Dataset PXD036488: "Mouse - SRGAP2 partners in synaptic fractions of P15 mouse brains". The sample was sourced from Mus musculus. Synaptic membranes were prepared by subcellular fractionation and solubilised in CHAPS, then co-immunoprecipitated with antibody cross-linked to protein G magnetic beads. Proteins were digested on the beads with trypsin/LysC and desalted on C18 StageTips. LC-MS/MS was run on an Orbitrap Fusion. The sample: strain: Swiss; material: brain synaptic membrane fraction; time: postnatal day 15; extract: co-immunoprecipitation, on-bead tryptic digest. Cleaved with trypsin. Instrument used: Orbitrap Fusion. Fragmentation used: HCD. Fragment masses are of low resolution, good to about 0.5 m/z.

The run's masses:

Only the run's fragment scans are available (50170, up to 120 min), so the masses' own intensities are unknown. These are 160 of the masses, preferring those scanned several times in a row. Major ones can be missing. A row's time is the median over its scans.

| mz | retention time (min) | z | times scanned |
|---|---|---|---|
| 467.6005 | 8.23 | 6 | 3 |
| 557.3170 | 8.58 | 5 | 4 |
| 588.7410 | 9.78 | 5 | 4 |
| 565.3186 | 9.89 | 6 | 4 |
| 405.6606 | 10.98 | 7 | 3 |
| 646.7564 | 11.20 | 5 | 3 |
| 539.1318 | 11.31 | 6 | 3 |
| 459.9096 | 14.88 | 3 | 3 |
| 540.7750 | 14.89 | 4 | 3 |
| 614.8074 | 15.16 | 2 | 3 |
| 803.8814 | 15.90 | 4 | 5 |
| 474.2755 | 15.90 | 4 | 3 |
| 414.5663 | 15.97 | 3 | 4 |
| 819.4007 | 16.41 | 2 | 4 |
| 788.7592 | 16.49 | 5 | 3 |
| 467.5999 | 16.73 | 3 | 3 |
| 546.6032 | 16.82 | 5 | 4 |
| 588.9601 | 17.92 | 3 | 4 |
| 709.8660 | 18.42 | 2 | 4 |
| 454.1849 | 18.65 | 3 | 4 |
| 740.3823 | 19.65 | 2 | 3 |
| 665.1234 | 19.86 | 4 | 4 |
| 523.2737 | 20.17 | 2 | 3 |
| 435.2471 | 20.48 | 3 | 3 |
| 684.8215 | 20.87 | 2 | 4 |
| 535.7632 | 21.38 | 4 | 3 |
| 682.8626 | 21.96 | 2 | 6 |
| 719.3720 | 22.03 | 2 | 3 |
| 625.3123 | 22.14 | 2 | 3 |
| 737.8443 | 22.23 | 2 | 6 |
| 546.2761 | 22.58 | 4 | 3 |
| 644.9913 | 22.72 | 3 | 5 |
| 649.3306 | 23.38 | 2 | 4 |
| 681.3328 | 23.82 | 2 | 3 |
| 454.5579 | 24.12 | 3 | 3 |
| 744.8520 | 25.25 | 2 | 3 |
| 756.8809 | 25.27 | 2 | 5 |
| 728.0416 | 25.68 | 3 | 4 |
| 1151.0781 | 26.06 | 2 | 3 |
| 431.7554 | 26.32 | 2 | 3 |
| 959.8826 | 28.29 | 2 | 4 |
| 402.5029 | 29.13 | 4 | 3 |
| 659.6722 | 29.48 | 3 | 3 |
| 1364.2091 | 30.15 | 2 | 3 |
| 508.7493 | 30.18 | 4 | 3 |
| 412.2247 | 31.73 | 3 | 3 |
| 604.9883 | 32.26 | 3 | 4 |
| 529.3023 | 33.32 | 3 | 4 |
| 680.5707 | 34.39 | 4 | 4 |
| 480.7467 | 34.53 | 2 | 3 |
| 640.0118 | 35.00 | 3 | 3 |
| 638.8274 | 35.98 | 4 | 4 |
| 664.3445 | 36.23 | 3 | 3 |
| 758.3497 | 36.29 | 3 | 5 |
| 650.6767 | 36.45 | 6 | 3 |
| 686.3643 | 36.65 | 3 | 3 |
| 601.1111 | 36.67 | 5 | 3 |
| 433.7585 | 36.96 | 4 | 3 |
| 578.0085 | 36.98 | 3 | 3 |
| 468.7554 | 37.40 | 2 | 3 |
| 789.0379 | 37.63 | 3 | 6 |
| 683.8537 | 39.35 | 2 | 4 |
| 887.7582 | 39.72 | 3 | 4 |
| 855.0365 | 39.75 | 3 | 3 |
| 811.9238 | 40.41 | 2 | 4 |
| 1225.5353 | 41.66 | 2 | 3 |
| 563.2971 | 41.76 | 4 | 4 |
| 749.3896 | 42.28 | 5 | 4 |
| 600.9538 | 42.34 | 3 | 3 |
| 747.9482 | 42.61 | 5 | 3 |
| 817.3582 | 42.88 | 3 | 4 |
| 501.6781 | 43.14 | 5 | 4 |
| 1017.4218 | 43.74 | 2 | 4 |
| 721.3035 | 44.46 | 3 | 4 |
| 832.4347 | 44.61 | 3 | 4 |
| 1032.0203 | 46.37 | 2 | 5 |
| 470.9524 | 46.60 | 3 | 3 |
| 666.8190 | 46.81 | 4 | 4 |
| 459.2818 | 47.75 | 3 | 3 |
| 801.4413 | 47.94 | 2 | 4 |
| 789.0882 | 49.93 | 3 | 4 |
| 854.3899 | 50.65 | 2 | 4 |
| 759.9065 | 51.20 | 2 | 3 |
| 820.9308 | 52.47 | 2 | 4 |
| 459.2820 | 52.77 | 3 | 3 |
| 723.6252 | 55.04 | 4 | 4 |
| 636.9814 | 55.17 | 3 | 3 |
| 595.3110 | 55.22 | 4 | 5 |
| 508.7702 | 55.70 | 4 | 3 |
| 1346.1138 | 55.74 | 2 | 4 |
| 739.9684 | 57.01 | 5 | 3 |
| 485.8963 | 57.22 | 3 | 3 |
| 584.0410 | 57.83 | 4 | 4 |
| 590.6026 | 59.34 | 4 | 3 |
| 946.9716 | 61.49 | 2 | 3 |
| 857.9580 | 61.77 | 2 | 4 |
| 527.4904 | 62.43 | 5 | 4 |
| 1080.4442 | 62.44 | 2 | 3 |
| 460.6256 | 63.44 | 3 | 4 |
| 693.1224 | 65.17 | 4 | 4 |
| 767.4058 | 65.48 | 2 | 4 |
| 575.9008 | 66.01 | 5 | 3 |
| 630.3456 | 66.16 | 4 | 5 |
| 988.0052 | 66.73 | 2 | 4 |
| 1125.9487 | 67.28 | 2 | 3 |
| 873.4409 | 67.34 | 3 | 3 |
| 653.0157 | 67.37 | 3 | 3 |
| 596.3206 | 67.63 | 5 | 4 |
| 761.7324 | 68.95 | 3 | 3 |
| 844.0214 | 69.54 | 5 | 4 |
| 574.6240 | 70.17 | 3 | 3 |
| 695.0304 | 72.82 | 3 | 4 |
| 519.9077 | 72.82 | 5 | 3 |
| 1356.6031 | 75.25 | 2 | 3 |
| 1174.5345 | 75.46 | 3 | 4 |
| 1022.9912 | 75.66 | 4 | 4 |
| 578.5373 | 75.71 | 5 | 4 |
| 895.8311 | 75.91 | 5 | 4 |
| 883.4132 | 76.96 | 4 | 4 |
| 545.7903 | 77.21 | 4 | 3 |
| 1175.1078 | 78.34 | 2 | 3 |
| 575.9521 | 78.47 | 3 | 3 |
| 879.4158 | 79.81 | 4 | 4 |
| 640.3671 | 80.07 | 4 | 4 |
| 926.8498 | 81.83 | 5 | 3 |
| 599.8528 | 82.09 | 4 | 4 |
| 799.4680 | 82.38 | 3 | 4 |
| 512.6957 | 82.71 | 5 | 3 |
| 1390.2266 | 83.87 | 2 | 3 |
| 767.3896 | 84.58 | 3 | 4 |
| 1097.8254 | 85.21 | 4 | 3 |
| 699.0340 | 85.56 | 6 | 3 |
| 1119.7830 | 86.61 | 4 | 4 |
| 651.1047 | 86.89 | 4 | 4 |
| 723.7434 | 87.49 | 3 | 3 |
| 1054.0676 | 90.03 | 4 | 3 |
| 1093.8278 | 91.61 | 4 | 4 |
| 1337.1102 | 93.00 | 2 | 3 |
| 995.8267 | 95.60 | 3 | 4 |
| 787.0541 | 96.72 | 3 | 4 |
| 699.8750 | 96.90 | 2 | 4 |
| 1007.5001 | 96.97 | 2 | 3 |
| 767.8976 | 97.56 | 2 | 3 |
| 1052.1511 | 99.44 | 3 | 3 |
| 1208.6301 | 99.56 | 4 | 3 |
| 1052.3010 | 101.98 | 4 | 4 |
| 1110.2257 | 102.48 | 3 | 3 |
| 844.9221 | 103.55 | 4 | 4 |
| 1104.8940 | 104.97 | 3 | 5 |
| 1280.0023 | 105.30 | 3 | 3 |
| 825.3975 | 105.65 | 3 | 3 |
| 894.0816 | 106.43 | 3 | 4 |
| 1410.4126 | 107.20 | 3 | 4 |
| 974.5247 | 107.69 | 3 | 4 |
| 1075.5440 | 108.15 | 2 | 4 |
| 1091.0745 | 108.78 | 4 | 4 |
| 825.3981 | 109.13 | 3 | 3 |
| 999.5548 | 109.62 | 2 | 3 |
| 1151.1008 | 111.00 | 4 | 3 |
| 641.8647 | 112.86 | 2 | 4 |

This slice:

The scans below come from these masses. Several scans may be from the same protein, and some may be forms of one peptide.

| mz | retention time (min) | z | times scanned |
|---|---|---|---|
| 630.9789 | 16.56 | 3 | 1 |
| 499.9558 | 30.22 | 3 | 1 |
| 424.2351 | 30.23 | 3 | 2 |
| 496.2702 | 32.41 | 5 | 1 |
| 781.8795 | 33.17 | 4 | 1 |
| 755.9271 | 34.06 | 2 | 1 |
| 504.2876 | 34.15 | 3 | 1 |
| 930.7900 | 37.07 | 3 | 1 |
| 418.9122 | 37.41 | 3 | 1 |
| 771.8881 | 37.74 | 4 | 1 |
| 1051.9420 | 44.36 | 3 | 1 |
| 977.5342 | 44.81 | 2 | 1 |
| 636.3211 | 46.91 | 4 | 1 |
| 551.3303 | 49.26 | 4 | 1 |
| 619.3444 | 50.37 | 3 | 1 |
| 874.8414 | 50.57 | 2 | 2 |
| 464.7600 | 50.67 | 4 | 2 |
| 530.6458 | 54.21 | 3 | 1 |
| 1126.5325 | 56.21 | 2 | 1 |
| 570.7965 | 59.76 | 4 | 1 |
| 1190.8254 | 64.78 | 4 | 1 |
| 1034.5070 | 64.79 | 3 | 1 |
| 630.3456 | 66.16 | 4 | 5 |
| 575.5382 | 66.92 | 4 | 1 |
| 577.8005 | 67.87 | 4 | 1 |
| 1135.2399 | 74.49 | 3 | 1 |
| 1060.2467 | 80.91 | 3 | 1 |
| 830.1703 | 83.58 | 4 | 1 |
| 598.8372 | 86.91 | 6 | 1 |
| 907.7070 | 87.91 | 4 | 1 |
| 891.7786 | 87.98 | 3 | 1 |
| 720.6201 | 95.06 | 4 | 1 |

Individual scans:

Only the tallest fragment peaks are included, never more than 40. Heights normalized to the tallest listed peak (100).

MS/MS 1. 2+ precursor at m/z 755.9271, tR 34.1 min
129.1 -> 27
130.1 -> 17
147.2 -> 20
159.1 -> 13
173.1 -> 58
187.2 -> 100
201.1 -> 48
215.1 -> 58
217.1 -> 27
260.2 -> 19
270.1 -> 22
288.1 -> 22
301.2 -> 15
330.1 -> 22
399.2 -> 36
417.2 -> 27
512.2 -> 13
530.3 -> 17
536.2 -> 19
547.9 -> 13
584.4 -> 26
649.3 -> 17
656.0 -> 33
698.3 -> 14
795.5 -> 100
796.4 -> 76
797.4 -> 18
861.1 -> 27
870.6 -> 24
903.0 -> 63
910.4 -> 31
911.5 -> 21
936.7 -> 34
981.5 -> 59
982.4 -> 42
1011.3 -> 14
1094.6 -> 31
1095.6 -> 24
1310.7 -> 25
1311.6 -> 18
Candidate peptides: {"SLSELADPNPKVIK": "99%"}
From: PH and SEC7 domain-containing protein 1 (Psd, Q5DTT2)
Explained peaks: 147.2 -> y1, 260.2 -> y2, 584.4 -> y5, 698.3 -> y6, 795.5 -> y7, 910.4 -> y8, 981.5 -> y9, 1094.6 -> y10, 547.9 -> y10 2+, 1310.7 -> y12, 656.0 -> y12 2+, 201.1 -> b2, 288.1 -> b3, 417.2 -> b4, 530.3 -> b5, 129.1 -> y1-H2O, 270.1 -> b3-H2O, 399.2 -> b4-H2O, 512.2 -> b5-H2O, 173.1 -> a2, 911.5 -> y8 M+1, 982.4 -> y9 M+1, 1095.6 -> y10 M+1, 1311.6 -> y12 M+1

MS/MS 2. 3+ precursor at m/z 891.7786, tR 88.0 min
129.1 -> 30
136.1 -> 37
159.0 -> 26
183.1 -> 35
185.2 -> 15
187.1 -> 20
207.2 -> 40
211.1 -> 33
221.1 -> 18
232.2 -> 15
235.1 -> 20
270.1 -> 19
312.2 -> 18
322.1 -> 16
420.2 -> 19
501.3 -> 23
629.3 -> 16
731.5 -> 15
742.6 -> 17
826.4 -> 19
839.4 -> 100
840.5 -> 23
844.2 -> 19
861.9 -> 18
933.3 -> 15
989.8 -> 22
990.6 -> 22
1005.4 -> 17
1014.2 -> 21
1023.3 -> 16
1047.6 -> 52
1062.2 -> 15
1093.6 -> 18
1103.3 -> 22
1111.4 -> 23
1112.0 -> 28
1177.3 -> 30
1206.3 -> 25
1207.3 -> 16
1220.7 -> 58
Candidate peptides: no reliable match

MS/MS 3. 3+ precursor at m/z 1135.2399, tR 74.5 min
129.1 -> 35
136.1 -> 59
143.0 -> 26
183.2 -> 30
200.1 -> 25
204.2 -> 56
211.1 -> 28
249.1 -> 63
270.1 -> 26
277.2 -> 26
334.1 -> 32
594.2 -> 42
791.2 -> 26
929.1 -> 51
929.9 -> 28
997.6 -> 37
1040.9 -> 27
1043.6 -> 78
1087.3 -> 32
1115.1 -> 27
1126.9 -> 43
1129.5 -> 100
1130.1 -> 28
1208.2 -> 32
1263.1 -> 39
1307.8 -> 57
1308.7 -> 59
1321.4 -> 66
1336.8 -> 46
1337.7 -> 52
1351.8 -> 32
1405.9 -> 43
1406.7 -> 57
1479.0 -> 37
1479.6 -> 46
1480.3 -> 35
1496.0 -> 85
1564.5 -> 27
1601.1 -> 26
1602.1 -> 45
Candidate peptides: {"YLGINSDGLVVGRSDAIGPREQ[+0.9840]WEPVFQDGK": "35%", "YLGIN[+0.9840]SDGLVVGRSDAIGPREQWEPVFQDGK": "20%", "other": "45%"}
The fragments leave the site open.
From: Protein FRG1 (Frg1, P97376), if the peptide is right
Explained peaks (first sequence): 204.2 -> y2, 594.2 -> y5, 1321.4 -> y24 2+, 1564.5 -> y29 2+, 1043.6 -> y29 3+, 277.2 -> b2, 334.1 -> b3, 1307.8 -> b24 2+, 1405.9 -> b26 2+, 1601.1 -> b29 2+, 129.1 -> y1-H2O, 249.1 -> a2, 1479.0 -> y27 2+ or b27 2+, 1129.5 -> precursor-H2O 3+, 136.1 -> Y immonium

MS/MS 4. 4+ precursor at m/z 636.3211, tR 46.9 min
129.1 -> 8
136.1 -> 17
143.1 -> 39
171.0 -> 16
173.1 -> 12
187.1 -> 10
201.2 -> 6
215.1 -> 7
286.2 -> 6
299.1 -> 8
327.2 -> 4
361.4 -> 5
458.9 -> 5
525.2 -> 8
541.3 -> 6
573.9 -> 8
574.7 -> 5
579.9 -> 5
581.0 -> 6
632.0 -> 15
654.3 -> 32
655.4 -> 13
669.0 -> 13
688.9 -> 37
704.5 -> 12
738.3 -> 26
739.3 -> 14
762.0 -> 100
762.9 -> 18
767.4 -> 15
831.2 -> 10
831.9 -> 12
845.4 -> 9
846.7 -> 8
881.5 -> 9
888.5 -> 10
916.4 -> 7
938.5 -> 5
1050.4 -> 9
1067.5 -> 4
Candidate peptides: {"LIRAAEINGEVDDDDAGGEWRLK": "99%"}
From: Unconventional myosin-XVIIIa (Myo18a, Q9JMH9)
Explained peaks: 845.4 -> y7, 916.4 -> y8, 458.9 -> y8 2+, 573.9 -> y10 2+, 688.9 -> y12 2+, 738.3 -> y13 2+, 831.2 -> y15 2+, 888.5 -> y16 2+, 525.2 -> b5, 654.3 -> b6, 767.4 -> b7, 881.5 -> b8, 938.5 -> b9, 1067.5 -> b10, 762.0 -> b21 3+, 129.1 -> y1-H2O, 1050.4 -> b10-NH3, 655.4 -> b6 M+1

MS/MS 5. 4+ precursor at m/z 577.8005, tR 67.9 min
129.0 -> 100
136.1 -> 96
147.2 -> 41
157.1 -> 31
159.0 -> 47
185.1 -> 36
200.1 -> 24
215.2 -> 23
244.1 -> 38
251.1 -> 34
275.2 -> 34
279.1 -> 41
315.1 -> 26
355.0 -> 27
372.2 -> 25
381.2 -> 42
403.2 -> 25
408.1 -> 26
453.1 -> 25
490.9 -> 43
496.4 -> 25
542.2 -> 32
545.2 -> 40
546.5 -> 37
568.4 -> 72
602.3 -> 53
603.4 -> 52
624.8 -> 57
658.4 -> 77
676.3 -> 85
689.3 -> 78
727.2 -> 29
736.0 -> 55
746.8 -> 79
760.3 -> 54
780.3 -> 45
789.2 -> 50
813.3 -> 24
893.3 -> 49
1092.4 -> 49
Candidate peptides: {"MIRGMSIDQALAQLEFNDKK": "90%"}
From: Large ribosomal subunit protein uL22m (Mrpl22, Q8BU88)
Explained peaks: 147.2 -> y1, 275.2 -> y2, 780.3 -> y6, 893.3 -> y7, 1092.4 -> y9, 760.3 -> y13 2+, 545.2 -> y14 3+, 676.3 -> b6, 789.2 -> b7, 453.1 -> b8 2+, 129.0 -> y1-H2O, 372.2 -> y3-H2O

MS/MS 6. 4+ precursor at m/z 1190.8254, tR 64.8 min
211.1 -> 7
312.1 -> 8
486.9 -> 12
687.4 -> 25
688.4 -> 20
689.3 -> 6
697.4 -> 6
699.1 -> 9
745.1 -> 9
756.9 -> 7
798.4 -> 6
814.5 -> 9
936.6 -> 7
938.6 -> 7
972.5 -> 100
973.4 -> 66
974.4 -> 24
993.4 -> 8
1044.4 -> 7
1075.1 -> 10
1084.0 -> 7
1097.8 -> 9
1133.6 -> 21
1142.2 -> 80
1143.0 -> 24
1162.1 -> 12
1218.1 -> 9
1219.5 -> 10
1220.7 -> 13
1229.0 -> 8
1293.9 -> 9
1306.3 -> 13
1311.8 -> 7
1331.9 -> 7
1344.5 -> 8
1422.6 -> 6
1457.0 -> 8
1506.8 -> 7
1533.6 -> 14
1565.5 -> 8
Candidate peptides: unknown

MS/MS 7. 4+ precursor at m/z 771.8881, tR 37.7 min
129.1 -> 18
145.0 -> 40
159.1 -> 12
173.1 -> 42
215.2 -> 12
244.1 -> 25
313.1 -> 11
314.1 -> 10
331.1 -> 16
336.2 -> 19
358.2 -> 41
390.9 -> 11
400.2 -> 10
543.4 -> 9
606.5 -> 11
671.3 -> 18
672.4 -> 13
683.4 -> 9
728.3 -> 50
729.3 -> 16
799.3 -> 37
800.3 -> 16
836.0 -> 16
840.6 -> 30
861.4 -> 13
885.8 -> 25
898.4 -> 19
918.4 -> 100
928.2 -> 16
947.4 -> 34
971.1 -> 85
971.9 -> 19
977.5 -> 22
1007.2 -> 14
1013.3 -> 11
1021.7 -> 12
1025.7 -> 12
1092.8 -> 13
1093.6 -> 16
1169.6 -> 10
Candidate peptides: {"TAASPGAERTVSEASELQKEAAVAGPSEPGGK as its M+2 isotope": "85%", "other": "15%"}
From: G patch domain-containing protein 8 (Gpatch8, A2A6A1)
Explained peaks: 358.2 -> y4, 671.3 -> y7, 336.2 -> y7 2+, 728.3 -> y8, 799.3 -> y9, 898.4 -> y10, 1169.6 -> y13, 1021.7 -> y21 2+, 885.8 -> y27 3+, 918.4 -> y28 3+, 947.4 -> y29 3+, 971.1 -> y30 3+, 173.1 -> b2, 331.1 -> b4, 1092.8 -> b22 2+, 129.1 -> y1-H2O, 313.1 -> b4-H2O, 145.0 -> a2, 400.2 -> y9 2+ or a5, 729.3 -> y8 M+1, 800.3 -> y9 M+1

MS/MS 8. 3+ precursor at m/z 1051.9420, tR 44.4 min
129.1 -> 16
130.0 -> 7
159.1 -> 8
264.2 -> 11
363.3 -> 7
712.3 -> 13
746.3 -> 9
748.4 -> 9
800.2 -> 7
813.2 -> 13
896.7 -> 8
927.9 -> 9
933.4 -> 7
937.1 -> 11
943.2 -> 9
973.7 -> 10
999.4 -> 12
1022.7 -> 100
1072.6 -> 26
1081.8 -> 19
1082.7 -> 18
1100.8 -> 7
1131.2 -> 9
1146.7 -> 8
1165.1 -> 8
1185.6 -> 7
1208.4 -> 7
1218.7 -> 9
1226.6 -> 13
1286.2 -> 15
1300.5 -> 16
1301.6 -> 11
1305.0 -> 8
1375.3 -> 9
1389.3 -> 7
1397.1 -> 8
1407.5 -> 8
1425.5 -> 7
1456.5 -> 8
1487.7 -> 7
Candidate peptides: unknown

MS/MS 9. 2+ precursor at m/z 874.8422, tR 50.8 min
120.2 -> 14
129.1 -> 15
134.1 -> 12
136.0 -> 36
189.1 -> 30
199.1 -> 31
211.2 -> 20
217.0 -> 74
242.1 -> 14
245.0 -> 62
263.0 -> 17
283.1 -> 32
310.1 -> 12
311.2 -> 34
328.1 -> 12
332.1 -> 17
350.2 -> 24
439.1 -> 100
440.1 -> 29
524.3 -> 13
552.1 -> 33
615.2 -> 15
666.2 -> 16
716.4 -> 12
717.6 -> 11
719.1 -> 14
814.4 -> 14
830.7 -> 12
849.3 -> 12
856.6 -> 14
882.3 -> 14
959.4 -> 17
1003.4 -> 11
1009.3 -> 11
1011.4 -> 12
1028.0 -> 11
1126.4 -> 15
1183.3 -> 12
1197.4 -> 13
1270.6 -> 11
Candidate peptides: {"YFQISQDEDGSESED": "99%"}
From: Ribosomal protein eL22-like 1 (Rpl22l1, Q9D7S7)
Explained peaks: 134.1 -> y1, 263.0 -> y2, 350.2 -> y3, 1197.4 -> y11, 311.2 -> b2, 439.1 -> b3, 552.1 -> b4, 882.3 -> b7, 1011.4 -> b8, 1126.4 -> b9, 1183.3 -> b10, 1270.6 -> b11, 245.0 -> y2-H2O, 332.1 -> y3-H2O, 283.1 -> a2, 524.3 -> a4, 120.2 -> F immonium, 440.1 -> b3 M+1

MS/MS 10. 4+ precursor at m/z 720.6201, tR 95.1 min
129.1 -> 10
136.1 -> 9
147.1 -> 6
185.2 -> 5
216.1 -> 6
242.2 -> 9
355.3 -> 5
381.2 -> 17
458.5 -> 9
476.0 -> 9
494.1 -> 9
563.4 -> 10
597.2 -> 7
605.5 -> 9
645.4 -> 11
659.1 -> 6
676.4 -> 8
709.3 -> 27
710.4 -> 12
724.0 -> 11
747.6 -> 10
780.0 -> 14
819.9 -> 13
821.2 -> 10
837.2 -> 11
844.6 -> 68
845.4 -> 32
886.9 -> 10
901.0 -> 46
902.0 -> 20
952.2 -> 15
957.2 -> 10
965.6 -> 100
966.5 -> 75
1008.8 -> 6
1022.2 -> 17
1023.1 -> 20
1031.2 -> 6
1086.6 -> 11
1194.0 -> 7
Candidate peptides: {"SEISELRRTMQNLEIELQSQLSM[+15.9949]K": "90%"}
From: Keratin, type I cytoskeletal 14 (KRT14, P02533, Homo sapiens) (or a close relative), a common contaminant
Explained peaks: 147.1 -> y1, 381.2 -> y3, 494.1 -> y4, 709.3 -> y6, 355.3 -> y6 2+, 837.2 -> y7, 597.2 -> y10 2+, 659.1 -> b6, 780.0 -> b13 2+, 844.6 -> b14 2+, 563.4 -> b14 3+, 901.0 -> b15 2+, 965.6 -> b16 2+, 1022.2 -> b17 2+, 1194.0 -> b20 2+, 129.1 -> y1-H2O, 476.0 -> y8 2+ or y4-H2O, 710.4 -> y6 M+1

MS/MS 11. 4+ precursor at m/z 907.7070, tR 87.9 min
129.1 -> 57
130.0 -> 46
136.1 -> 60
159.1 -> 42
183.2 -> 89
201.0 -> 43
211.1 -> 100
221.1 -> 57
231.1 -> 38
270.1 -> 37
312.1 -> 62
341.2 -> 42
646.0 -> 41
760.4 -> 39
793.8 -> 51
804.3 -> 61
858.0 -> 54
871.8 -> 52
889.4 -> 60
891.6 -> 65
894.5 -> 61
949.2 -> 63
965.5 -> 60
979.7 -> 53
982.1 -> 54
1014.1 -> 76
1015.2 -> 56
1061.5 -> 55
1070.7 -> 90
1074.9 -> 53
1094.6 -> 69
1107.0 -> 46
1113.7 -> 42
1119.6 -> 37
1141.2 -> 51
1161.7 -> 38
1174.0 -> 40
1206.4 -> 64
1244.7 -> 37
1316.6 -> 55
Candidate peptides: no peptide assigned

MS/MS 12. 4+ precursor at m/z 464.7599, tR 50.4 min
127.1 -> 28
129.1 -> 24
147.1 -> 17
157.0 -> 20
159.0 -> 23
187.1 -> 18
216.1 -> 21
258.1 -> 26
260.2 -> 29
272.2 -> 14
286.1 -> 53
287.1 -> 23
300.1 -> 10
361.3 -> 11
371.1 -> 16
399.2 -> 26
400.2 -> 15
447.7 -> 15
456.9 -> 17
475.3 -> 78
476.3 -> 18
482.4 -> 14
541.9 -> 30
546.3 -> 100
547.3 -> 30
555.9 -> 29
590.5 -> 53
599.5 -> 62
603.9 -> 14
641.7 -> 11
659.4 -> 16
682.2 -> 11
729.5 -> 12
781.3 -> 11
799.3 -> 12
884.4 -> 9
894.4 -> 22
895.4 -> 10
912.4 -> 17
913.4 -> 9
Candidate peptides: {"VWLVHRDGFSLASQLK": "99%"}
From: Unconventional myosin-XVIIIa (Myo18a, Q9JMH9)
Explained peaks: 147.1 -> y1, 260.2 -> y2, 475.3 -> y4, 546.3 -> y5, 659.4 -> y6, 729.5 -> y13 2+, 286.1 -> b2, 399.2 -> b3, 482.4 -> b8 2+, 555.9 -> b9 2+, 599.5 -> b10 2+, 129.1 -> y1-H2O, 590.5 -> b10-H2O 2+, 258.1 -> a2, 447.7 -> y8 2+ or y12-H2O 3+, 159.0 -> W immonium, 476.3 -> y4 M+1, 547.3 -> y5 M+1

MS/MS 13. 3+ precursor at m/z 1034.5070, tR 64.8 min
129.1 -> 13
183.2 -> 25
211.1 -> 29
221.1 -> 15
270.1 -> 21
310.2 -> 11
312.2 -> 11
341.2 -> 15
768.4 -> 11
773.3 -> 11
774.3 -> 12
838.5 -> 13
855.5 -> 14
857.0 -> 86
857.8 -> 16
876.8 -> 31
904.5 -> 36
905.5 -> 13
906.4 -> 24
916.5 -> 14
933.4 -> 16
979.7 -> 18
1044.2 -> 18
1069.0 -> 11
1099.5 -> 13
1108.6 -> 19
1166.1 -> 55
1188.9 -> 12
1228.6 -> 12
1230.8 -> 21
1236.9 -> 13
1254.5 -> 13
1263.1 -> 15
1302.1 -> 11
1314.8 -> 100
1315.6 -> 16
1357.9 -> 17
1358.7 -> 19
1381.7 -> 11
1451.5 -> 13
Candidate peptides: {"LSDASPAEDEQFVPAPLNVAETSSSVRER": "90%"}
From: Kinectin (Ktn1, Q61595)
Explained peaks: 773.3 -> y14 2+, 857.0 -> y16 2+, 906.4 -> y17 2+, 1044.2 -> y19 2+, 1108.6 -> y20 2+, 1166.1 -> y21 2+, 1230.8 -> y22 2+, 1314.8 -> y24 2+, 876.8 -> y24 3+, 1357.9 -> y25 2+, 1451.5 -> y27 2+, 1228.6 -> b24 2+, 904.5 -> y8-NH3, 1099.5 -> y20-H2O 2+, 183.2 -> b2-H2O, 1263.1 -> b25-H2O 2+, 905.5 -> y8-NH3 M+1

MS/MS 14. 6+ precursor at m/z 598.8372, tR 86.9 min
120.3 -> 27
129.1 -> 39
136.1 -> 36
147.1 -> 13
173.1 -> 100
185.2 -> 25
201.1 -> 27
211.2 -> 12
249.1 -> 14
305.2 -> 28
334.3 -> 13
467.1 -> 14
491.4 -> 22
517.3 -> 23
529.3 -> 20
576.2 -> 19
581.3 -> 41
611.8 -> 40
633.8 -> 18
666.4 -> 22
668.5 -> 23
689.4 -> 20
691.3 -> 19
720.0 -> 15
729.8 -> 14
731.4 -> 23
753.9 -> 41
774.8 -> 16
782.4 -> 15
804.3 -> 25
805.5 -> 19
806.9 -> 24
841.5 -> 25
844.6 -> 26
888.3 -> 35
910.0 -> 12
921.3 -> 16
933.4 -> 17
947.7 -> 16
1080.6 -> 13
Candidate peptides: {"TVSGVNGPLVILDHVKFPRYAEIVHLTLPDGTK as its M+2 isotope": "85%", "TVSGVN[+0.9840]GPLVILDHVKFPRYAEIVHLTLPDGTK as its M+1 isotope": "5%"}
Either deamidation, or the instrument picked a heavier isotope.
From: V-type proton ATPase subunit B, brain isoform (Atp6v1b2, P62814)
Explained peaks (first sequence): 147.1 -> y1, 305.2 -> y3, 517.3 -> y5, 731.4 -> y7, 844.6 -> y8, 491.4 -> y9 2+, 1080.6 -> y10, 774.8 -> y20 3+, 888.3 -> y23 3+, 921.3 -> y24 3+, 201.1 -> b2, 129.1 -> y1-H2O, 173.1 -> a2, 136.1 -> Y immonium

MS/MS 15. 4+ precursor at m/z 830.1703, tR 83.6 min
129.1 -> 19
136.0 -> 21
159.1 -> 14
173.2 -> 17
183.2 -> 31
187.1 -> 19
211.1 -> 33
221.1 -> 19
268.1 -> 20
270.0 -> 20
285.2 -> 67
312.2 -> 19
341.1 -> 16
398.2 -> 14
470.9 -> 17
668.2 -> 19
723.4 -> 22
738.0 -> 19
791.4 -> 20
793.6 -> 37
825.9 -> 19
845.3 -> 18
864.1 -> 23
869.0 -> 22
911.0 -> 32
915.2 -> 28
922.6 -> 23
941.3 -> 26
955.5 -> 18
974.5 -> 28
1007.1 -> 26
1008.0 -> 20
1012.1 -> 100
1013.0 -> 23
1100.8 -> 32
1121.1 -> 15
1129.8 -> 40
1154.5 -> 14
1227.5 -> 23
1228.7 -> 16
Candidate peptides: {"FHLDLTHPVEDGIFDSGNFEQFLREKVK": "90%"}
From: Ribosomal protein eL22-like 1 (Rpl22l1, Q9D7S7)
Explained peaks: 791.4 -> y13 2+, 922.6 -> y15 2+, 1129.8 -> y19 2+, 1227.5 -> y21 2+, 974.5 -> y25 3+, 1012.1 -> y26 3+, 285.2 -> b2, 398.2 -> b3, 738.0 -> b13 2+, 869.0 -> b15 2+, 941.3 -> b17 2+, 129.1 -> y1-H2O, 825.9 -> precursor-H2O 4+

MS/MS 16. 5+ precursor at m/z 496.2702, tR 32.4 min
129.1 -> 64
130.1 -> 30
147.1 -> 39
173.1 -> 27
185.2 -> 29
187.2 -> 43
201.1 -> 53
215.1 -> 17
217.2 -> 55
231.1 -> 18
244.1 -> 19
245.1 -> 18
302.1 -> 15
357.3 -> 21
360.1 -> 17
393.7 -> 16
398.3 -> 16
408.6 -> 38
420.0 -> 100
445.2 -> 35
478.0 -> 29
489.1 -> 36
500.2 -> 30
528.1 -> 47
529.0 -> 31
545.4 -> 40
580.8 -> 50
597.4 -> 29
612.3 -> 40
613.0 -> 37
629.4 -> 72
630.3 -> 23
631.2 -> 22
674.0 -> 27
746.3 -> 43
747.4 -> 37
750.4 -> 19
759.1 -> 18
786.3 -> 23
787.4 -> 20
Candidate peptides: no reliable match

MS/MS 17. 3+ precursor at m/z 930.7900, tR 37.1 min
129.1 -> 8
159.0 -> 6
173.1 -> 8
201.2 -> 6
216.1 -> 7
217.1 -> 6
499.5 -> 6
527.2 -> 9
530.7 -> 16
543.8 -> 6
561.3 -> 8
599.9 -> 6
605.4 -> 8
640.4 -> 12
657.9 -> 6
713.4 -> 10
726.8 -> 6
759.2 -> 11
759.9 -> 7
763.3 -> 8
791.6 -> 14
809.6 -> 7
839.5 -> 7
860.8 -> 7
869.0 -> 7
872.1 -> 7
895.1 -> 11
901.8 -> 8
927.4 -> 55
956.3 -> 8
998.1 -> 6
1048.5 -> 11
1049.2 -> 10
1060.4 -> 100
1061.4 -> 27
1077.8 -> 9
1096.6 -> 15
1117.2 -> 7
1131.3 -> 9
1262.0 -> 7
Candidate peptides: {"SQTPNRQGTGSLSESSIPSISDTSTPR": "90%"}
From: Voltage-dependent R-type calcium channel subunit alpha-1E (Cacna1e, Q61290)
Explained peaks: 561.3 -> y5, 763.3 -> y7, 1060.4 -> y10, 530.7 -> y10 2+, 216.1 -> b2, 657.9 -> b13 2+, 809.6 -> b16 2+, 1096.6 -> b11-H2O, 713.4 -> b14-H2O 2+, 1049.2 -> b21-H2O 2+, 901.8 -> y26 3+ or y18-H2O 2+, 1061.4 -> y10 M+1

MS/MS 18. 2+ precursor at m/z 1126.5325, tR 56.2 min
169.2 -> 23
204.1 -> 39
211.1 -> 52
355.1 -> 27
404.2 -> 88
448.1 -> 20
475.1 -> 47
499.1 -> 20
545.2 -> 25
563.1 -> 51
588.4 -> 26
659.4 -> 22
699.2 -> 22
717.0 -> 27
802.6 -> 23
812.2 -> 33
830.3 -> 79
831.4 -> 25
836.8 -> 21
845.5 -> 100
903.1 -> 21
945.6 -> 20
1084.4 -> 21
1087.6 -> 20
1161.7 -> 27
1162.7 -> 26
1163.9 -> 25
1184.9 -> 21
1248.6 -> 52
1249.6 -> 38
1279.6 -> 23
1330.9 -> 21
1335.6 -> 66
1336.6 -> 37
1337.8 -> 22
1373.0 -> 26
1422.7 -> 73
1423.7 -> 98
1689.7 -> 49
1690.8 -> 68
Candidate peptides: {"TSGSDDPGLSSSTDSAQALASLGK": "99%"}
From: EH domain-binding protein 1 (Ehbp1, Q69ZW3)
Explained peaks: 204.1 -> y2, 404.2 -> y4, 475.1 -> y5, 588.4 -> y6, 659.4 -> y7, 945.6 -> y10, 1161.7 -> y12, 1248.6 -> y13, 1335.6 -> y14, 1422.7 -> y15, 1689.7 -> y18, 845.5 -> y18 2+, 903.1 -> y19 2+, 448.1 -> b5, 563.1 -> b6, 717.0 -> b8, 830.3 -> b9, 545.2 -> b6-H2O, 699.2 -> b8-H2O, 812.2 -> b9-H2O, 831.4 -> b9 M+1, 1249.6 -> y13 M+1, 1336.6 -> y14 M+1

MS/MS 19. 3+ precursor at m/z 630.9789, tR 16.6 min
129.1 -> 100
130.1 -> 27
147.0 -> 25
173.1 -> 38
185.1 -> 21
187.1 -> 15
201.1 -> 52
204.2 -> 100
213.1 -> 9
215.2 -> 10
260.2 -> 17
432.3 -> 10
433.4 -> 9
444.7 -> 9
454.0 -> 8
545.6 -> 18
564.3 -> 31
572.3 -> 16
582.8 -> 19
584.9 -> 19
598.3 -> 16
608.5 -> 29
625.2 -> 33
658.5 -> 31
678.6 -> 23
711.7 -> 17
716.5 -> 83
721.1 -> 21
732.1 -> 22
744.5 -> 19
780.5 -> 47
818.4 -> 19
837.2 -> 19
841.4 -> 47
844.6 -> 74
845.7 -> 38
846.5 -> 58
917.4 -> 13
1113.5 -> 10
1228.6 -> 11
Candidate peptides: {"AEMKDTGIQVDRDLDGK": "99%"}
From: Nitric oxide synthase 1 (Nos1, Q9Z0J4)
Explained peaks: 147.0 -> y1, 204.2 -> y2, 432.3 -> y4, 818.4 -> y7, 917.4 -> y8, 608.5 -> y11 2+, 716.5 -> y13 2+, 780.5 -> y14 2+, 564.3 -> y15 3+, 201.1 -> b2, 844.6 -> b15 2+, 129.1 -> y1-H2O, 187.1 -> y2-NH3, 173.1 -> a2, 625.2 -> precursor-H2O 3+

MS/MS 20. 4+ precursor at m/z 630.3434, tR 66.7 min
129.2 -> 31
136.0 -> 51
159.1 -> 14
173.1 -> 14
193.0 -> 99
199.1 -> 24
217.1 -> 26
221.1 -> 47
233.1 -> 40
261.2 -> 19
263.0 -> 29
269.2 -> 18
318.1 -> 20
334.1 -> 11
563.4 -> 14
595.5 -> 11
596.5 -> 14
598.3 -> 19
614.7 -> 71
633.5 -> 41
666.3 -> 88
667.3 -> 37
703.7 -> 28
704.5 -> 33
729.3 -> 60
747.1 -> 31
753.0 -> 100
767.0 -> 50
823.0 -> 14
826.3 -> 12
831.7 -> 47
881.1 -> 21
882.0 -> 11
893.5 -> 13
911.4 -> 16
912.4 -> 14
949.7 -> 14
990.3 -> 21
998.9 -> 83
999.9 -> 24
Candidate peptides: {"GYIWTHVGPTPAITIKETVANHL": "90%"}
From: GATA zinc finger domain-containing protein 1 (Gatad1, Q920S3)
Explained peaks: 269.2 -> y2, 911.4 -> y8, 563.4 -> y10 2+, 703.7 -> y13 2+, 831.7 -> y16 2+, 881.1 -> y17 2+, 949.7 -> y18 2+, 633.5 -> y18 3+, 729.3 -> y20 3+, 767.0 -> y21 3+, 221.1 -> b2, 334.1 -> b3, 893.5 -> y8-H2O, 596.5 -> b11-H2O 2+, 193.0 -> a2, 136.0 -> Y immonium, 159.1 -> W immonium

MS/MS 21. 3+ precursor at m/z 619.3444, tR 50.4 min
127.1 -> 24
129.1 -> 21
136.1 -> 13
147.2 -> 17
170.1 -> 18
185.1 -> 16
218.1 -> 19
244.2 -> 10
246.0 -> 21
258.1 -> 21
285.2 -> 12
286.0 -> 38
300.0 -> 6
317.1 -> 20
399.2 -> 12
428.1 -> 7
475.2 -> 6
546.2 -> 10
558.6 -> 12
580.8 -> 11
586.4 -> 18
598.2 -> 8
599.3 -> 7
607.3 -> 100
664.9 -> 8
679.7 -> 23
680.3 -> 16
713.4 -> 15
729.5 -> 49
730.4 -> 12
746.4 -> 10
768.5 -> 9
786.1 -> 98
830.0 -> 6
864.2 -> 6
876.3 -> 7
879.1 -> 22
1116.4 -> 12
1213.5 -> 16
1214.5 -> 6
The same neutral mass as scan 12, at another charge and at about the same time. The peaks in common include that scan's b2, b3, y1, y4, y5 and y13 2+.
Candidate peptides: {"VWLVHRDGFSLASQLK": "99%"}
From: Unconventional myosin-XVIIIa (Myo18a, Q9JMH9)
Explained peaks: 147.2 -> y1, 475.2 -> y4, 546.2 -> y5, 746.4 -> y7, 679.7 -> y12 2+, 729.5 -> y13 2+, 786.1 -> y14 2+, 879.1 -> y15 2+, 586.4 -> y15 3+, 286.0 -> b2, 399.2 -> b3, 129.1 -> y1-H2O, 876.3 -> y8-NH3, 258.1 -> a2, 607.3 -> a5

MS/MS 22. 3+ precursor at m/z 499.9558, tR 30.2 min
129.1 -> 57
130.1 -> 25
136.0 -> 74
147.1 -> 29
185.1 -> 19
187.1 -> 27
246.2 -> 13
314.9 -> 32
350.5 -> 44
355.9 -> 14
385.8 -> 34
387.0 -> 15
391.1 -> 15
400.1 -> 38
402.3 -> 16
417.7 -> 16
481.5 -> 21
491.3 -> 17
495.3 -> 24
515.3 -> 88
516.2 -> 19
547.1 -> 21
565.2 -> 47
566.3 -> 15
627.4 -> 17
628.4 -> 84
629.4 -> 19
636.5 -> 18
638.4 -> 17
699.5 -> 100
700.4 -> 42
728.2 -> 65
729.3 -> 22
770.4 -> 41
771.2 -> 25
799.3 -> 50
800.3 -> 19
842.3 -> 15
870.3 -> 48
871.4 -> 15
Candidate peptides: {"SRYGTYAALLRVK": "99%"}
From: PH and SEC7 domain-containing protein 1 (Psd, Q5DTT2)
Explained peaks: 147.1 -> y1, 246.2 -> y2, 402.3 -> y3, 515.3 -> y4, 628.4 -> y5, 314.9 -> y5 2+, 699.5 -> y6, 350.5 -> y6 2+, 770.4 -> y7, 385.8 -> y7 2+, 565.2 -> b5, 728.2 -> b6, 799.3 -> b7, 400.1 -> b7 2+, 870.3 -> b8, 129.1 -> y1-H2O, 547.1 -> b5-H2O, 136.0 -> Y immonium, 516.2 -> y4 M+1, 566.3 -> b5 M+1, 629.4 -> y5 M+1, 700.4 -> y6 M+1, 729.3 -> b6 M+1, 771.2 -> y7 M+1, 800.3 -> b7 M+1, 871.4 -> b8 M+1

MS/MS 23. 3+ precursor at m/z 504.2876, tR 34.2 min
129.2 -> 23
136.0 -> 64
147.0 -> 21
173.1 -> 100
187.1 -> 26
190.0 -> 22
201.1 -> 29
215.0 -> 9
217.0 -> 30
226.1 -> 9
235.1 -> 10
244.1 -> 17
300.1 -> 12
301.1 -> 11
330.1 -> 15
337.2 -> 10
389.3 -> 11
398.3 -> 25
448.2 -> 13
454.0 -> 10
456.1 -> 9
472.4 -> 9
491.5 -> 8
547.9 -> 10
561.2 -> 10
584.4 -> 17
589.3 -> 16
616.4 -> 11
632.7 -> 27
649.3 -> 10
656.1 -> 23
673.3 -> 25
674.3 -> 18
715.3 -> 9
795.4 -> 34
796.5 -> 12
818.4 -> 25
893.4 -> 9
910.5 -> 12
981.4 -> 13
Same neutral mass as scan 1, at another charge and at about the same time. Shared peaks include that scan's b2, y1, y5, y7, y8, y9, y10 2+ and y12 2+.
Candidate peptides: {"SLSELADPNPKVIK": "99%"}
From: PH and SEC7 domain-containing protein 1 (Psd, Q5DTT2)
Explained peaks: 147.0 -> y1, 244.1 -> y4 2+, 584.4 -> y5, 795.4 -> y7, 910.5 -> y8, 456.1 -> y8 2+, 981.4 -> y9, 491.5 -> y9 2+, 547.9 -> y10 2+, 656.1 -> y12 2+, 201.1 -> b2, 893.4 -> y8-NH3, 173.1 -> a2, 398.3 -> y7 2+ or b8-H2O 2+, 796.5 -> y7 M+1

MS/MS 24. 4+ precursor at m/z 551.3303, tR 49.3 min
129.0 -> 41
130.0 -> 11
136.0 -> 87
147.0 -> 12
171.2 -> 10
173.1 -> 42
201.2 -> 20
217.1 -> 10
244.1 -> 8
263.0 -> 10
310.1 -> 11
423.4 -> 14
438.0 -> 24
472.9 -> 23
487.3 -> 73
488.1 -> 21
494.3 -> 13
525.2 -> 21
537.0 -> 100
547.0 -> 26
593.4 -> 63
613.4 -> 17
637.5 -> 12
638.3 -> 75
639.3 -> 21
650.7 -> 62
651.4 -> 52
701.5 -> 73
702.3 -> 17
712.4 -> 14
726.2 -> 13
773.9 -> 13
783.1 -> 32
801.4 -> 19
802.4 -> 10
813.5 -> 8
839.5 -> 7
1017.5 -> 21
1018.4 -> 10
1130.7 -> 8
Candidate peptides: {"SLKPVLYTDLVVSRLQSRK": "99%"}
From: Isoform 2 of PH and SEC7 domain-containing protein 1 (Psd, Q5DTT2-2)
Explained peaks: 147.0 -> y1, 438.0 -> y7 2+, 487.3 -> y8 2+, 537.0 -> y9 2+, 593.4 -> y10 2+, 650.7 -> y11 2+, 701.5 -> y12 2+, 783.1 -> y13 2+, 839.5 -> y14 2+, 201.2 -> b2, 525.2 -> b5, 263.0 -> b5 2+, 638.3 -> b6, 801.4 -> b7, 1017.5 -> b9, 1130.7 -> b10, 129.0 -> y1-H2O, 773.9 -> y13-H2O 2+, 173.1 -> a2, 547.0 -> precursor-H2O 4+, 136.0 -> Y immonium, 639.3 -> b6 M+1, 802.4 -> b7 M+1, 1018.4 -> b9 M+1

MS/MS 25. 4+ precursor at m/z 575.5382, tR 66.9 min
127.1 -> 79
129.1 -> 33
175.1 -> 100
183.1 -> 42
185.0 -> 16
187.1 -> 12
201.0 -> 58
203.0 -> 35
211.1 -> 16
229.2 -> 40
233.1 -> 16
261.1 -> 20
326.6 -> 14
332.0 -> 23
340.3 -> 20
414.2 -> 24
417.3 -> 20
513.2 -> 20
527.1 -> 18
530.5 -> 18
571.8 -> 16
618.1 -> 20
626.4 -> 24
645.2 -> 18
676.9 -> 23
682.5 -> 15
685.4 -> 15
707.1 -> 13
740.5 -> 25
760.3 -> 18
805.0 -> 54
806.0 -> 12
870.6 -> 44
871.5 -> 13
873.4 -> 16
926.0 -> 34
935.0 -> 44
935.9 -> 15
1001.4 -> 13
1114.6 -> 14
Candidate peptides: {"AMEVEMEDLHLQIDDIAKAK": "99%"}
From: Unconventional myosin-XVIIIa (Myo18a, Q9JMH9)
Explained peaks: 417.3 -> y4, 530.5 -> y5, 645.2 -> y6, 760.3 -> y7, 873.4 -> y8, 1001.4 -> y9, 626.4 -> y11 2+, 740.5 -> y13 2+, 805.0 -> y14 2+, 870.6 -> y15 2+, 935.0 -> y16 2+, 203.0 -> b2, 332.0 -> b3, 129.1 -> y1-H2O, 201.0 -> y2-NH3, 926.0 -> y16-H2O 2+, 185.0 -> b2-H2O, 175.1 -> a2, 1114.6 -> y10 or y19 2+

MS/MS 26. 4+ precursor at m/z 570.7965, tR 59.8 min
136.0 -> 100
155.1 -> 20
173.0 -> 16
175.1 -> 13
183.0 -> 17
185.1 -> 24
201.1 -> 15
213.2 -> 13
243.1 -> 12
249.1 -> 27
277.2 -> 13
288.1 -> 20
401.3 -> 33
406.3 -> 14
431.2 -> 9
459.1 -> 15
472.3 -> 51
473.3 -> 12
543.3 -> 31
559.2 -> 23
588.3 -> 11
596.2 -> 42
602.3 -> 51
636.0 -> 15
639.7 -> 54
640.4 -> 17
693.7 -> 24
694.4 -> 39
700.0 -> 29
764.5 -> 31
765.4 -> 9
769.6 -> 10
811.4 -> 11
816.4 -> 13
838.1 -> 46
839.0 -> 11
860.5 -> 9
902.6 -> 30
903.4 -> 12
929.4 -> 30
Candidate peptides: {"EAYLEFEKSRYGTYAALLR": "99%"}
From: PH and SEC7 domain-containing protein 1 (Psd, Q5DTT2)
Explained peaks: 175.1 -> y1, 288.1 -> y2, 401.3 -> y3, 472.3 -> y4, 543.3 -> y5, 636.0 -> y11 2+, 764.5 -> y13 2+, 838.1 -> y14 2+, 559.2 -> y14 3+, 902.6 -> y15 2+, 602.3 -> y15 3+, 639.7 -> y16 3+, 694.4 -> y17 3+, 201.1 -> b2, 183.0 -> b2-H2O, 588.3 -> b5-H2O, 860.5 -> b14-H2O 2+, 173.0 -> a2, 700.0 -> y12 2+ or b11-H2O 2+, 136.0 -> Y immonium, 473.3 -> y4 M+1

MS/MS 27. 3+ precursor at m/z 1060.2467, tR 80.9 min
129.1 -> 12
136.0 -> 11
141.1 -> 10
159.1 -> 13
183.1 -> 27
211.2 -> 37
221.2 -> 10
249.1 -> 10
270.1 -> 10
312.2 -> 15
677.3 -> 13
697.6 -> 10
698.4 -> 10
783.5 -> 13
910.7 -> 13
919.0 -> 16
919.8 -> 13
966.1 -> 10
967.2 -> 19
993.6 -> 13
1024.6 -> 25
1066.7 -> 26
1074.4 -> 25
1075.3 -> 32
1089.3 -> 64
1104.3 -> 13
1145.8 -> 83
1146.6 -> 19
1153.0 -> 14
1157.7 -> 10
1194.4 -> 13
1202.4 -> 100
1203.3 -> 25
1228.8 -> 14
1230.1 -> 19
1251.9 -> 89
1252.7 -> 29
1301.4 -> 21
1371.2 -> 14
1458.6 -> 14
Candidate peptides: {"FDSNNVVLIEDNGNPVGTRIKIPIPTSLR": "90%"}
From: Large ribosomal subunit protein uL14m (Mrpl14, Q9D1I6)
Explained peaks: 783.5 -> y7, 967.2 -> y18 2+, 1089.3 -> y20 2+, 1145.8 -> y21 2+, 1202.4 -> y22 2+, 1251.9 -> y23 2+, 1301.4 -> y24 2+, 1458.6 -> y27 2+, 677.3 -> b6, 270.1 -> y2-H2O, 1024.6 -> y9 or y19 2+

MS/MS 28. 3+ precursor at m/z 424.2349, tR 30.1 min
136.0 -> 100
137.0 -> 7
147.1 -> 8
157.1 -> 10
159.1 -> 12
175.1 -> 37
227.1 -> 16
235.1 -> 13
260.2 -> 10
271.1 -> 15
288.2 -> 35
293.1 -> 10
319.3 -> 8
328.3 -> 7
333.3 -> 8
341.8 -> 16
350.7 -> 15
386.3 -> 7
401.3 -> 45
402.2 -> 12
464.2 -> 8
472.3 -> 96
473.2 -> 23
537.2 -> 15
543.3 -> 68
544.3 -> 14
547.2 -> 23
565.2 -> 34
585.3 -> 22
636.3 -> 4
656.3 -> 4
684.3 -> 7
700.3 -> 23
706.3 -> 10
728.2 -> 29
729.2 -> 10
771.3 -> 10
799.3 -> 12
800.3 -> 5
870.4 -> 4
Against scan 22, this peptide measures about 227.16 Da lighter. Shared peaks include that scan's b5, b6, b7 and b8. Moved by the same mass: scan 22's y3 to 175.1 (y1 here), y4 to 288.2 (y2 here), y5 to 401.3 (y3 here), y6 to 472.3 (y4 here), y7 to 543.3 (y5 here).
Candidate peptides: {"SRYGTYAALLR": "99%"}
From: PH and SEC7 domain-containing protein 1 (Psd, Q5DTT2)
Explained peaks: 175.1 -> y1, 288.2 -> y2, 401.3 -> y3, 472.3 -> y4, 543.3 -> y5, 706.3 -> y6, 464.2 -> b4, 565.2 -> b5, 728.2 -> b6, 799.3 -> b7, 870.4 -> b8, 157.1 -> y1-H2O, 271.1 -> y2-NH3, 227.1 -> b2-NH3, 547.2 -> b5-H2O, 136.0 -> Y immonium, 402.2 -> y3 M+1, 473.2 -> y4 M+1, 544.3 -> y5 M+1, 729.2 -> b6 M+1, 800.3 -> b7 M+1

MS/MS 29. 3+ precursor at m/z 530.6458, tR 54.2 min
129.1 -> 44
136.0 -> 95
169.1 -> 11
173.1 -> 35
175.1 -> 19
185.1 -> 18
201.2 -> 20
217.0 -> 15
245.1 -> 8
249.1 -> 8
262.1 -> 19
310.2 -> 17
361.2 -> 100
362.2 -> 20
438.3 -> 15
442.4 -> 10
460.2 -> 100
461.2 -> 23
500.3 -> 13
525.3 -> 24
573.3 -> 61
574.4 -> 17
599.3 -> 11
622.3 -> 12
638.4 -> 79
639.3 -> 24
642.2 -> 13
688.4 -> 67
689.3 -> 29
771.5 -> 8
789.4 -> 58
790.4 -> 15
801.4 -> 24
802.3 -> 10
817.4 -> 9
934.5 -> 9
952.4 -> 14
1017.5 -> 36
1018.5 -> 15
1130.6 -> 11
Compared with scan 24, this peptide measures about 612.38 Da lighter. Shared peaks include that scan's b2, b5, b6, b7, b9 and b10.
Candidate peptides: {"SLKPVLYTDLVVSR": "99%"}
From: Isoform 2 of PH and SEC7 domain-containing protein 1 (Psd, Q5DTT2-2)
Explained peaks: 175.1 -> y1, 262.1 -> y2, 361.2 -> y3, 460.2 -> y4, 573.3 -> y5, 688.4 -> y6, 789.4 -> y7, 952.4 -> y8, 201.2 -> b2, 525.3 -> b5, 638.4 -> b6, 801.4 -> b7, 1017.5 -> b9, 1130.6 -> b10, 245.1 -> y2-NH3, 934.5 -> y8-H2O, 622.3 -> y11-H2O 2+, 500.3 -> b9-H2O 2+, 173.1 -> a2, 136.0 -> Y immonium, 362.2 -> y3 M+1, 461.2 -> y4 M+1, 574.4 -> y5 M+1, 639.3 -> b6 M+1, 689.3 -> y6 M+1, 790.4 -> y7 M+1, 802.3 -> b7 M+1, 1018.5 -> b9 M+1

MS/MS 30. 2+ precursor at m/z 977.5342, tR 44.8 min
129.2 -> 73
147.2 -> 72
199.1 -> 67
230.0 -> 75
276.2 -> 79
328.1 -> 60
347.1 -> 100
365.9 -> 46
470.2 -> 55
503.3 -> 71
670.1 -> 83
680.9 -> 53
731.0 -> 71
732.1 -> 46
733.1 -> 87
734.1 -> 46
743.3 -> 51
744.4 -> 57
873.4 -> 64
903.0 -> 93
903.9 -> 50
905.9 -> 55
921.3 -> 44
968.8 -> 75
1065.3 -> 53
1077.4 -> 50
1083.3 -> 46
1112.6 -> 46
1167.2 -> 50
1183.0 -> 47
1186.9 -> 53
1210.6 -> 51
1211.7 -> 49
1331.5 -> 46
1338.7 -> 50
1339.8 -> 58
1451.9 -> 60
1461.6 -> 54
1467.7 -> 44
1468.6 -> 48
Candidate peptides: {"LINELNEREVQLGVAEK": "99%"}
From: RNA-binding motif protein, X-linked 2 (Rbmx2, Q8R0F5)
Explained peaks: 147.2 -> y1, 276.2 -> y2, 347.1 -> y3, 503.3 -> y5, 744.4 -> y7, 921.3 -> y16 2+, 470.2 -> b4, 1210.6 -> b10, 1338.7 -> b11, 670.1 -> b11 2+, 1451.9 -> b12, 129.2 -> y1-H2O, 199.1 -> a2, 968.8 -> precursor-H2O 2+

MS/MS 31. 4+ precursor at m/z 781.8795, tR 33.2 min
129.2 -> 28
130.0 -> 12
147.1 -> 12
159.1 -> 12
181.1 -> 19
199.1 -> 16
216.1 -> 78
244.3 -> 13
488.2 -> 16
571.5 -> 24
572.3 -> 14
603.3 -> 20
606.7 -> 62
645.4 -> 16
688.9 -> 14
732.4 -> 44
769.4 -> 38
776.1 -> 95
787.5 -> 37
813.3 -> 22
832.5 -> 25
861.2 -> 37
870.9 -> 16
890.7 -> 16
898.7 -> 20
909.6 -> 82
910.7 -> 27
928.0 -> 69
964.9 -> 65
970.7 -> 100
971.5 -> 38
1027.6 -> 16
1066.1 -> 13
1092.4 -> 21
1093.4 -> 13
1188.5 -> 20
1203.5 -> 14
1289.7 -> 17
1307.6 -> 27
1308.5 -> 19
Candidate peptides: {"SQQSSARTSGSDDPGLSSSTDSAQALASLGKK": "90%"}
From: EH domain-binding protein 1 (Ehbp1, Q69ZW3)
Explained peaks: 147.1 -> y1, 603.3 -> y6, 787.5 -> y8, 1188.5 -> y12, 1289.7 -> y13, 688.9 -> y14 2+, 732.4 -> y15 2+, 776.1 -> y16 2+, 832.5 -> y17 2+, 861.2 -> y18 2+, 909.6 -> y19 2+, 606.7 -> y19 3+, 898.7 -> y28 3+, 928.0 -> y29 3+, 970.7 -> y30 3+, 216.1 -> b2, 1307.6 -> b13, 769.4 -> y8-H2O, 199.1 -> b2-NH3, 1308.5 -> b13 M+1

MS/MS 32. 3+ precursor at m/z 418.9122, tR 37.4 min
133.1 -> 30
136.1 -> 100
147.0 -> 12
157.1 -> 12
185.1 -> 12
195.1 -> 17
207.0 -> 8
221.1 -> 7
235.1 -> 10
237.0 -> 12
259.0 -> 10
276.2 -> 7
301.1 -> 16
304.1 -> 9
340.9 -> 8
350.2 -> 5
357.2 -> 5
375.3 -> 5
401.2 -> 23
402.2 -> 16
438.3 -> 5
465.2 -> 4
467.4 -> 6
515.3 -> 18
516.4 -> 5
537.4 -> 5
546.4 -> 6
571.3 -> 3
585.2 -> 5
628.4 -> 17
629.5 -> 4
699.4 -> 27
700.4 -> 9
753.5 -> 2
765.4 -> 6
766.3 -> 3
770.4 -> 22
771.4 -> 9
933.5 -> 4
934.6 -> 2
Compared with scan 22, this peptide measures about 243.13 Da lighter. The peaks in common include scan 22's y1, y3, y4, y5, y6, y6 2+ and y7.
Candidate peptides: {"YGTYAALLRVK": "99%"}
From: PH and SEC7 domain-containing protein 1 (Psd, Q5DTT2)
Explained peaks: 147.0 -> y1, 402.2 -> y3, 515.3 -> y4, 628.4 -> y5, 699.4 -> y6, 350.2 -> y6 2+, 770.4 -> y7, 933.5 -> y8, 467.4 -> y8 2+, 221.1 -> b2, 753.5 -> y7-NH3, 537.4 -> y10-H2O 2+, 304.1 -> b3-H2O, 136.1 -> Y immonium, 516.4 -> y4 M+1, 629.5 -> y5 M+1, 700.4 -> y6 M+1, 771.4 -> y7 M+1, 934.6 -> y8 M+1

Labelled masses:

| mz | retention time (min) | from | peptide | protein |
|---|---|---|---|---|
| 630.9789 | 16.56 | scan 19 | AEMKDTGIQVDRDLDGK | Nos1 |
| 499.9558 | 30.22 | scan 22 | SRYGTYAALLRVK | Psd |
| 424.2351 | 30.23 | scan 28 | SRYGTYAALLR | Psd |
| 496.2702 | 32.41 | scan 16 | unknown | - |
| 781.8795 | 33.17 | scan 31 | SQQSSARTSGSDDPGLSSSTDSAQALASLGKK | Ehbp1 |
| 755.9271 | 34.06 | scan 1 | SLSELADPNPKVIK | Psd |
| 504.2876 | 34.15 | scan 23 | SLSELADPNPKVIK | Psd |
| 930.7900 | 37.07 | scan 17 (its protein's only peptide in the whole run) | SQTPNRQGTGSLSESSIPSISDTSTPR | Cacna1e (rests on one peptide) |
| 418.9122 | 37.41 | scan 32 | YGTYAALLRVK | Psd |
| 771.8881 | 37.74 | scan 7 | TAASPGAERTVSEASELQKEAAVAGPSEPGGK as its M+2 isotope | Gpatch8 |
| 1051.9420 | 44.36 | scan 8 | unknown | - |
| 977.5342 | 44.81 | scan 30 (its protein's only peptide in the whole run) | LINELNEREVQLGVAEK | Rbmx2 (rests on one peptide) |
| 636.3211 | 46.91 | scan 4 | LIRAAEINGEVDDDDAGGEWRLK | Myo18a |
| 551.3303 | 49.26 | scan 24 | SLKPVLYTDLVVSRLQSRK | Psd |
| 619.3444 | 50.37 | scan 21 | VWLVHRDGFSLASQLK | Myo18a |
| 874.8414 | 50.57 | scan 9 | YFQISQDEDGSESED | Rpl22l1 |
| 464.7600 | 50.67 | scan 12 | VWLVHRDGFSLASQLK | Myo18a |
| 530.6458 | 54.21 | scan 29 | SLKPVLYTDLVVSR | Psd |
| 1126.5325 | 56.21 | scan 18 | TSGSDDPGLSSSTDSAQALASLGK | Ehbp1 |
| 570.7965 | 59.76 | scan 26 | EAYLEFEKSRYGTYAALLR | Psd |
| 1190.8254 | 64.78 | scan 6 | unknown | - |
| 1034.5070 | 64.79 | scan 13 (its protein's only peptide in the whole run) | LSDASPAEDEQFVPAPLNVAETSSSVRER | Ktn1 (rests on one peptide) |
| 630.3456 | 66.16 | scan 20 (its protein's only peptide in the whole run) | GYIWTHVGPTPAITIKETVANHL | Gatad1 (rests on one peptide) |
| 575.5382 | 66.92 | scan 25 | AMEVEMEDLHLQIDDIAKAK | Myo18a |
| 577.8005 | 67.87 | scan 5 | MIRGMSIDQALAQLEFNDKK | Mrpl22 |
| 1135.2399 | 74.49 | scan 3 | YLGINSDGLVVGRSDAIGPREQ[+0.9840]WEPVFQDGK (only a guess) | Frg1, if the peptide is right |
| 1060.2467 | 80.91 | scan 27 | FDSNNVVLIEDNGNPVGTRIKIPIPTSLR | Mrpl14 |
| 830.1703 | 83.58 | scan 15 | FHLDLTHPVEDGIFDSGNFEQFLREKVK | Rpl22l1 |
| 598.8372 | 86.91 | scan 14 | TVSGVNGPLVILDHVKFPRYAEIVHLTLPDGTK as its M+2 isotope | Atp6v1b2 |
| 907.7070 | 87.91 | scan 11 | unknown | - |
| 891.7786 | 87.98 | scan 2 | unknown | - |
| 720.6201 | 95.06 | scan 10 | SEISELRRTMQNLEIELQSQLSM[+15.9949]K | KRT14 of Homo sapiens (or a close relative), a contaminant |

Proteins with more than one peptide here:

- Scans 1, 22, 23, 26, 28 and 32: 5 peptides of PH and SEC7 domain-containing protein 1 (Psd, Q5DTT2). These scans cover residues 720-733 and 942-962 of its 1024 residues.
- Scans 4, 12, 21 and 25: 3 peptides of Unconventional myosin-XVIIIa (Myo18a, Q9JMH9). These scans cover residues 352-367, 1348-1370 and 1704-1723 of its 2050 residues.
- Scans 9 and 15: 2 peptides of Ribosomal protein eL22-like 1 (Rpl22l1, Q9D7S7). These scans cover residues 16-43 and 108-122 of its 122 residues.
- Scans 18 and 31: 2 peptides of EH domain-binding protein 1 (Ehbp1, Q69ZW3). These scans cover residues 666-697 of its 1231 residues.
- Scans 24 and 29: 2 peptides of Isoform 2 of PH and SEC7 domain-containing protein 1 (Psd, Q5DTT2-2). These scans cover residues 44-62 of its 393 residues.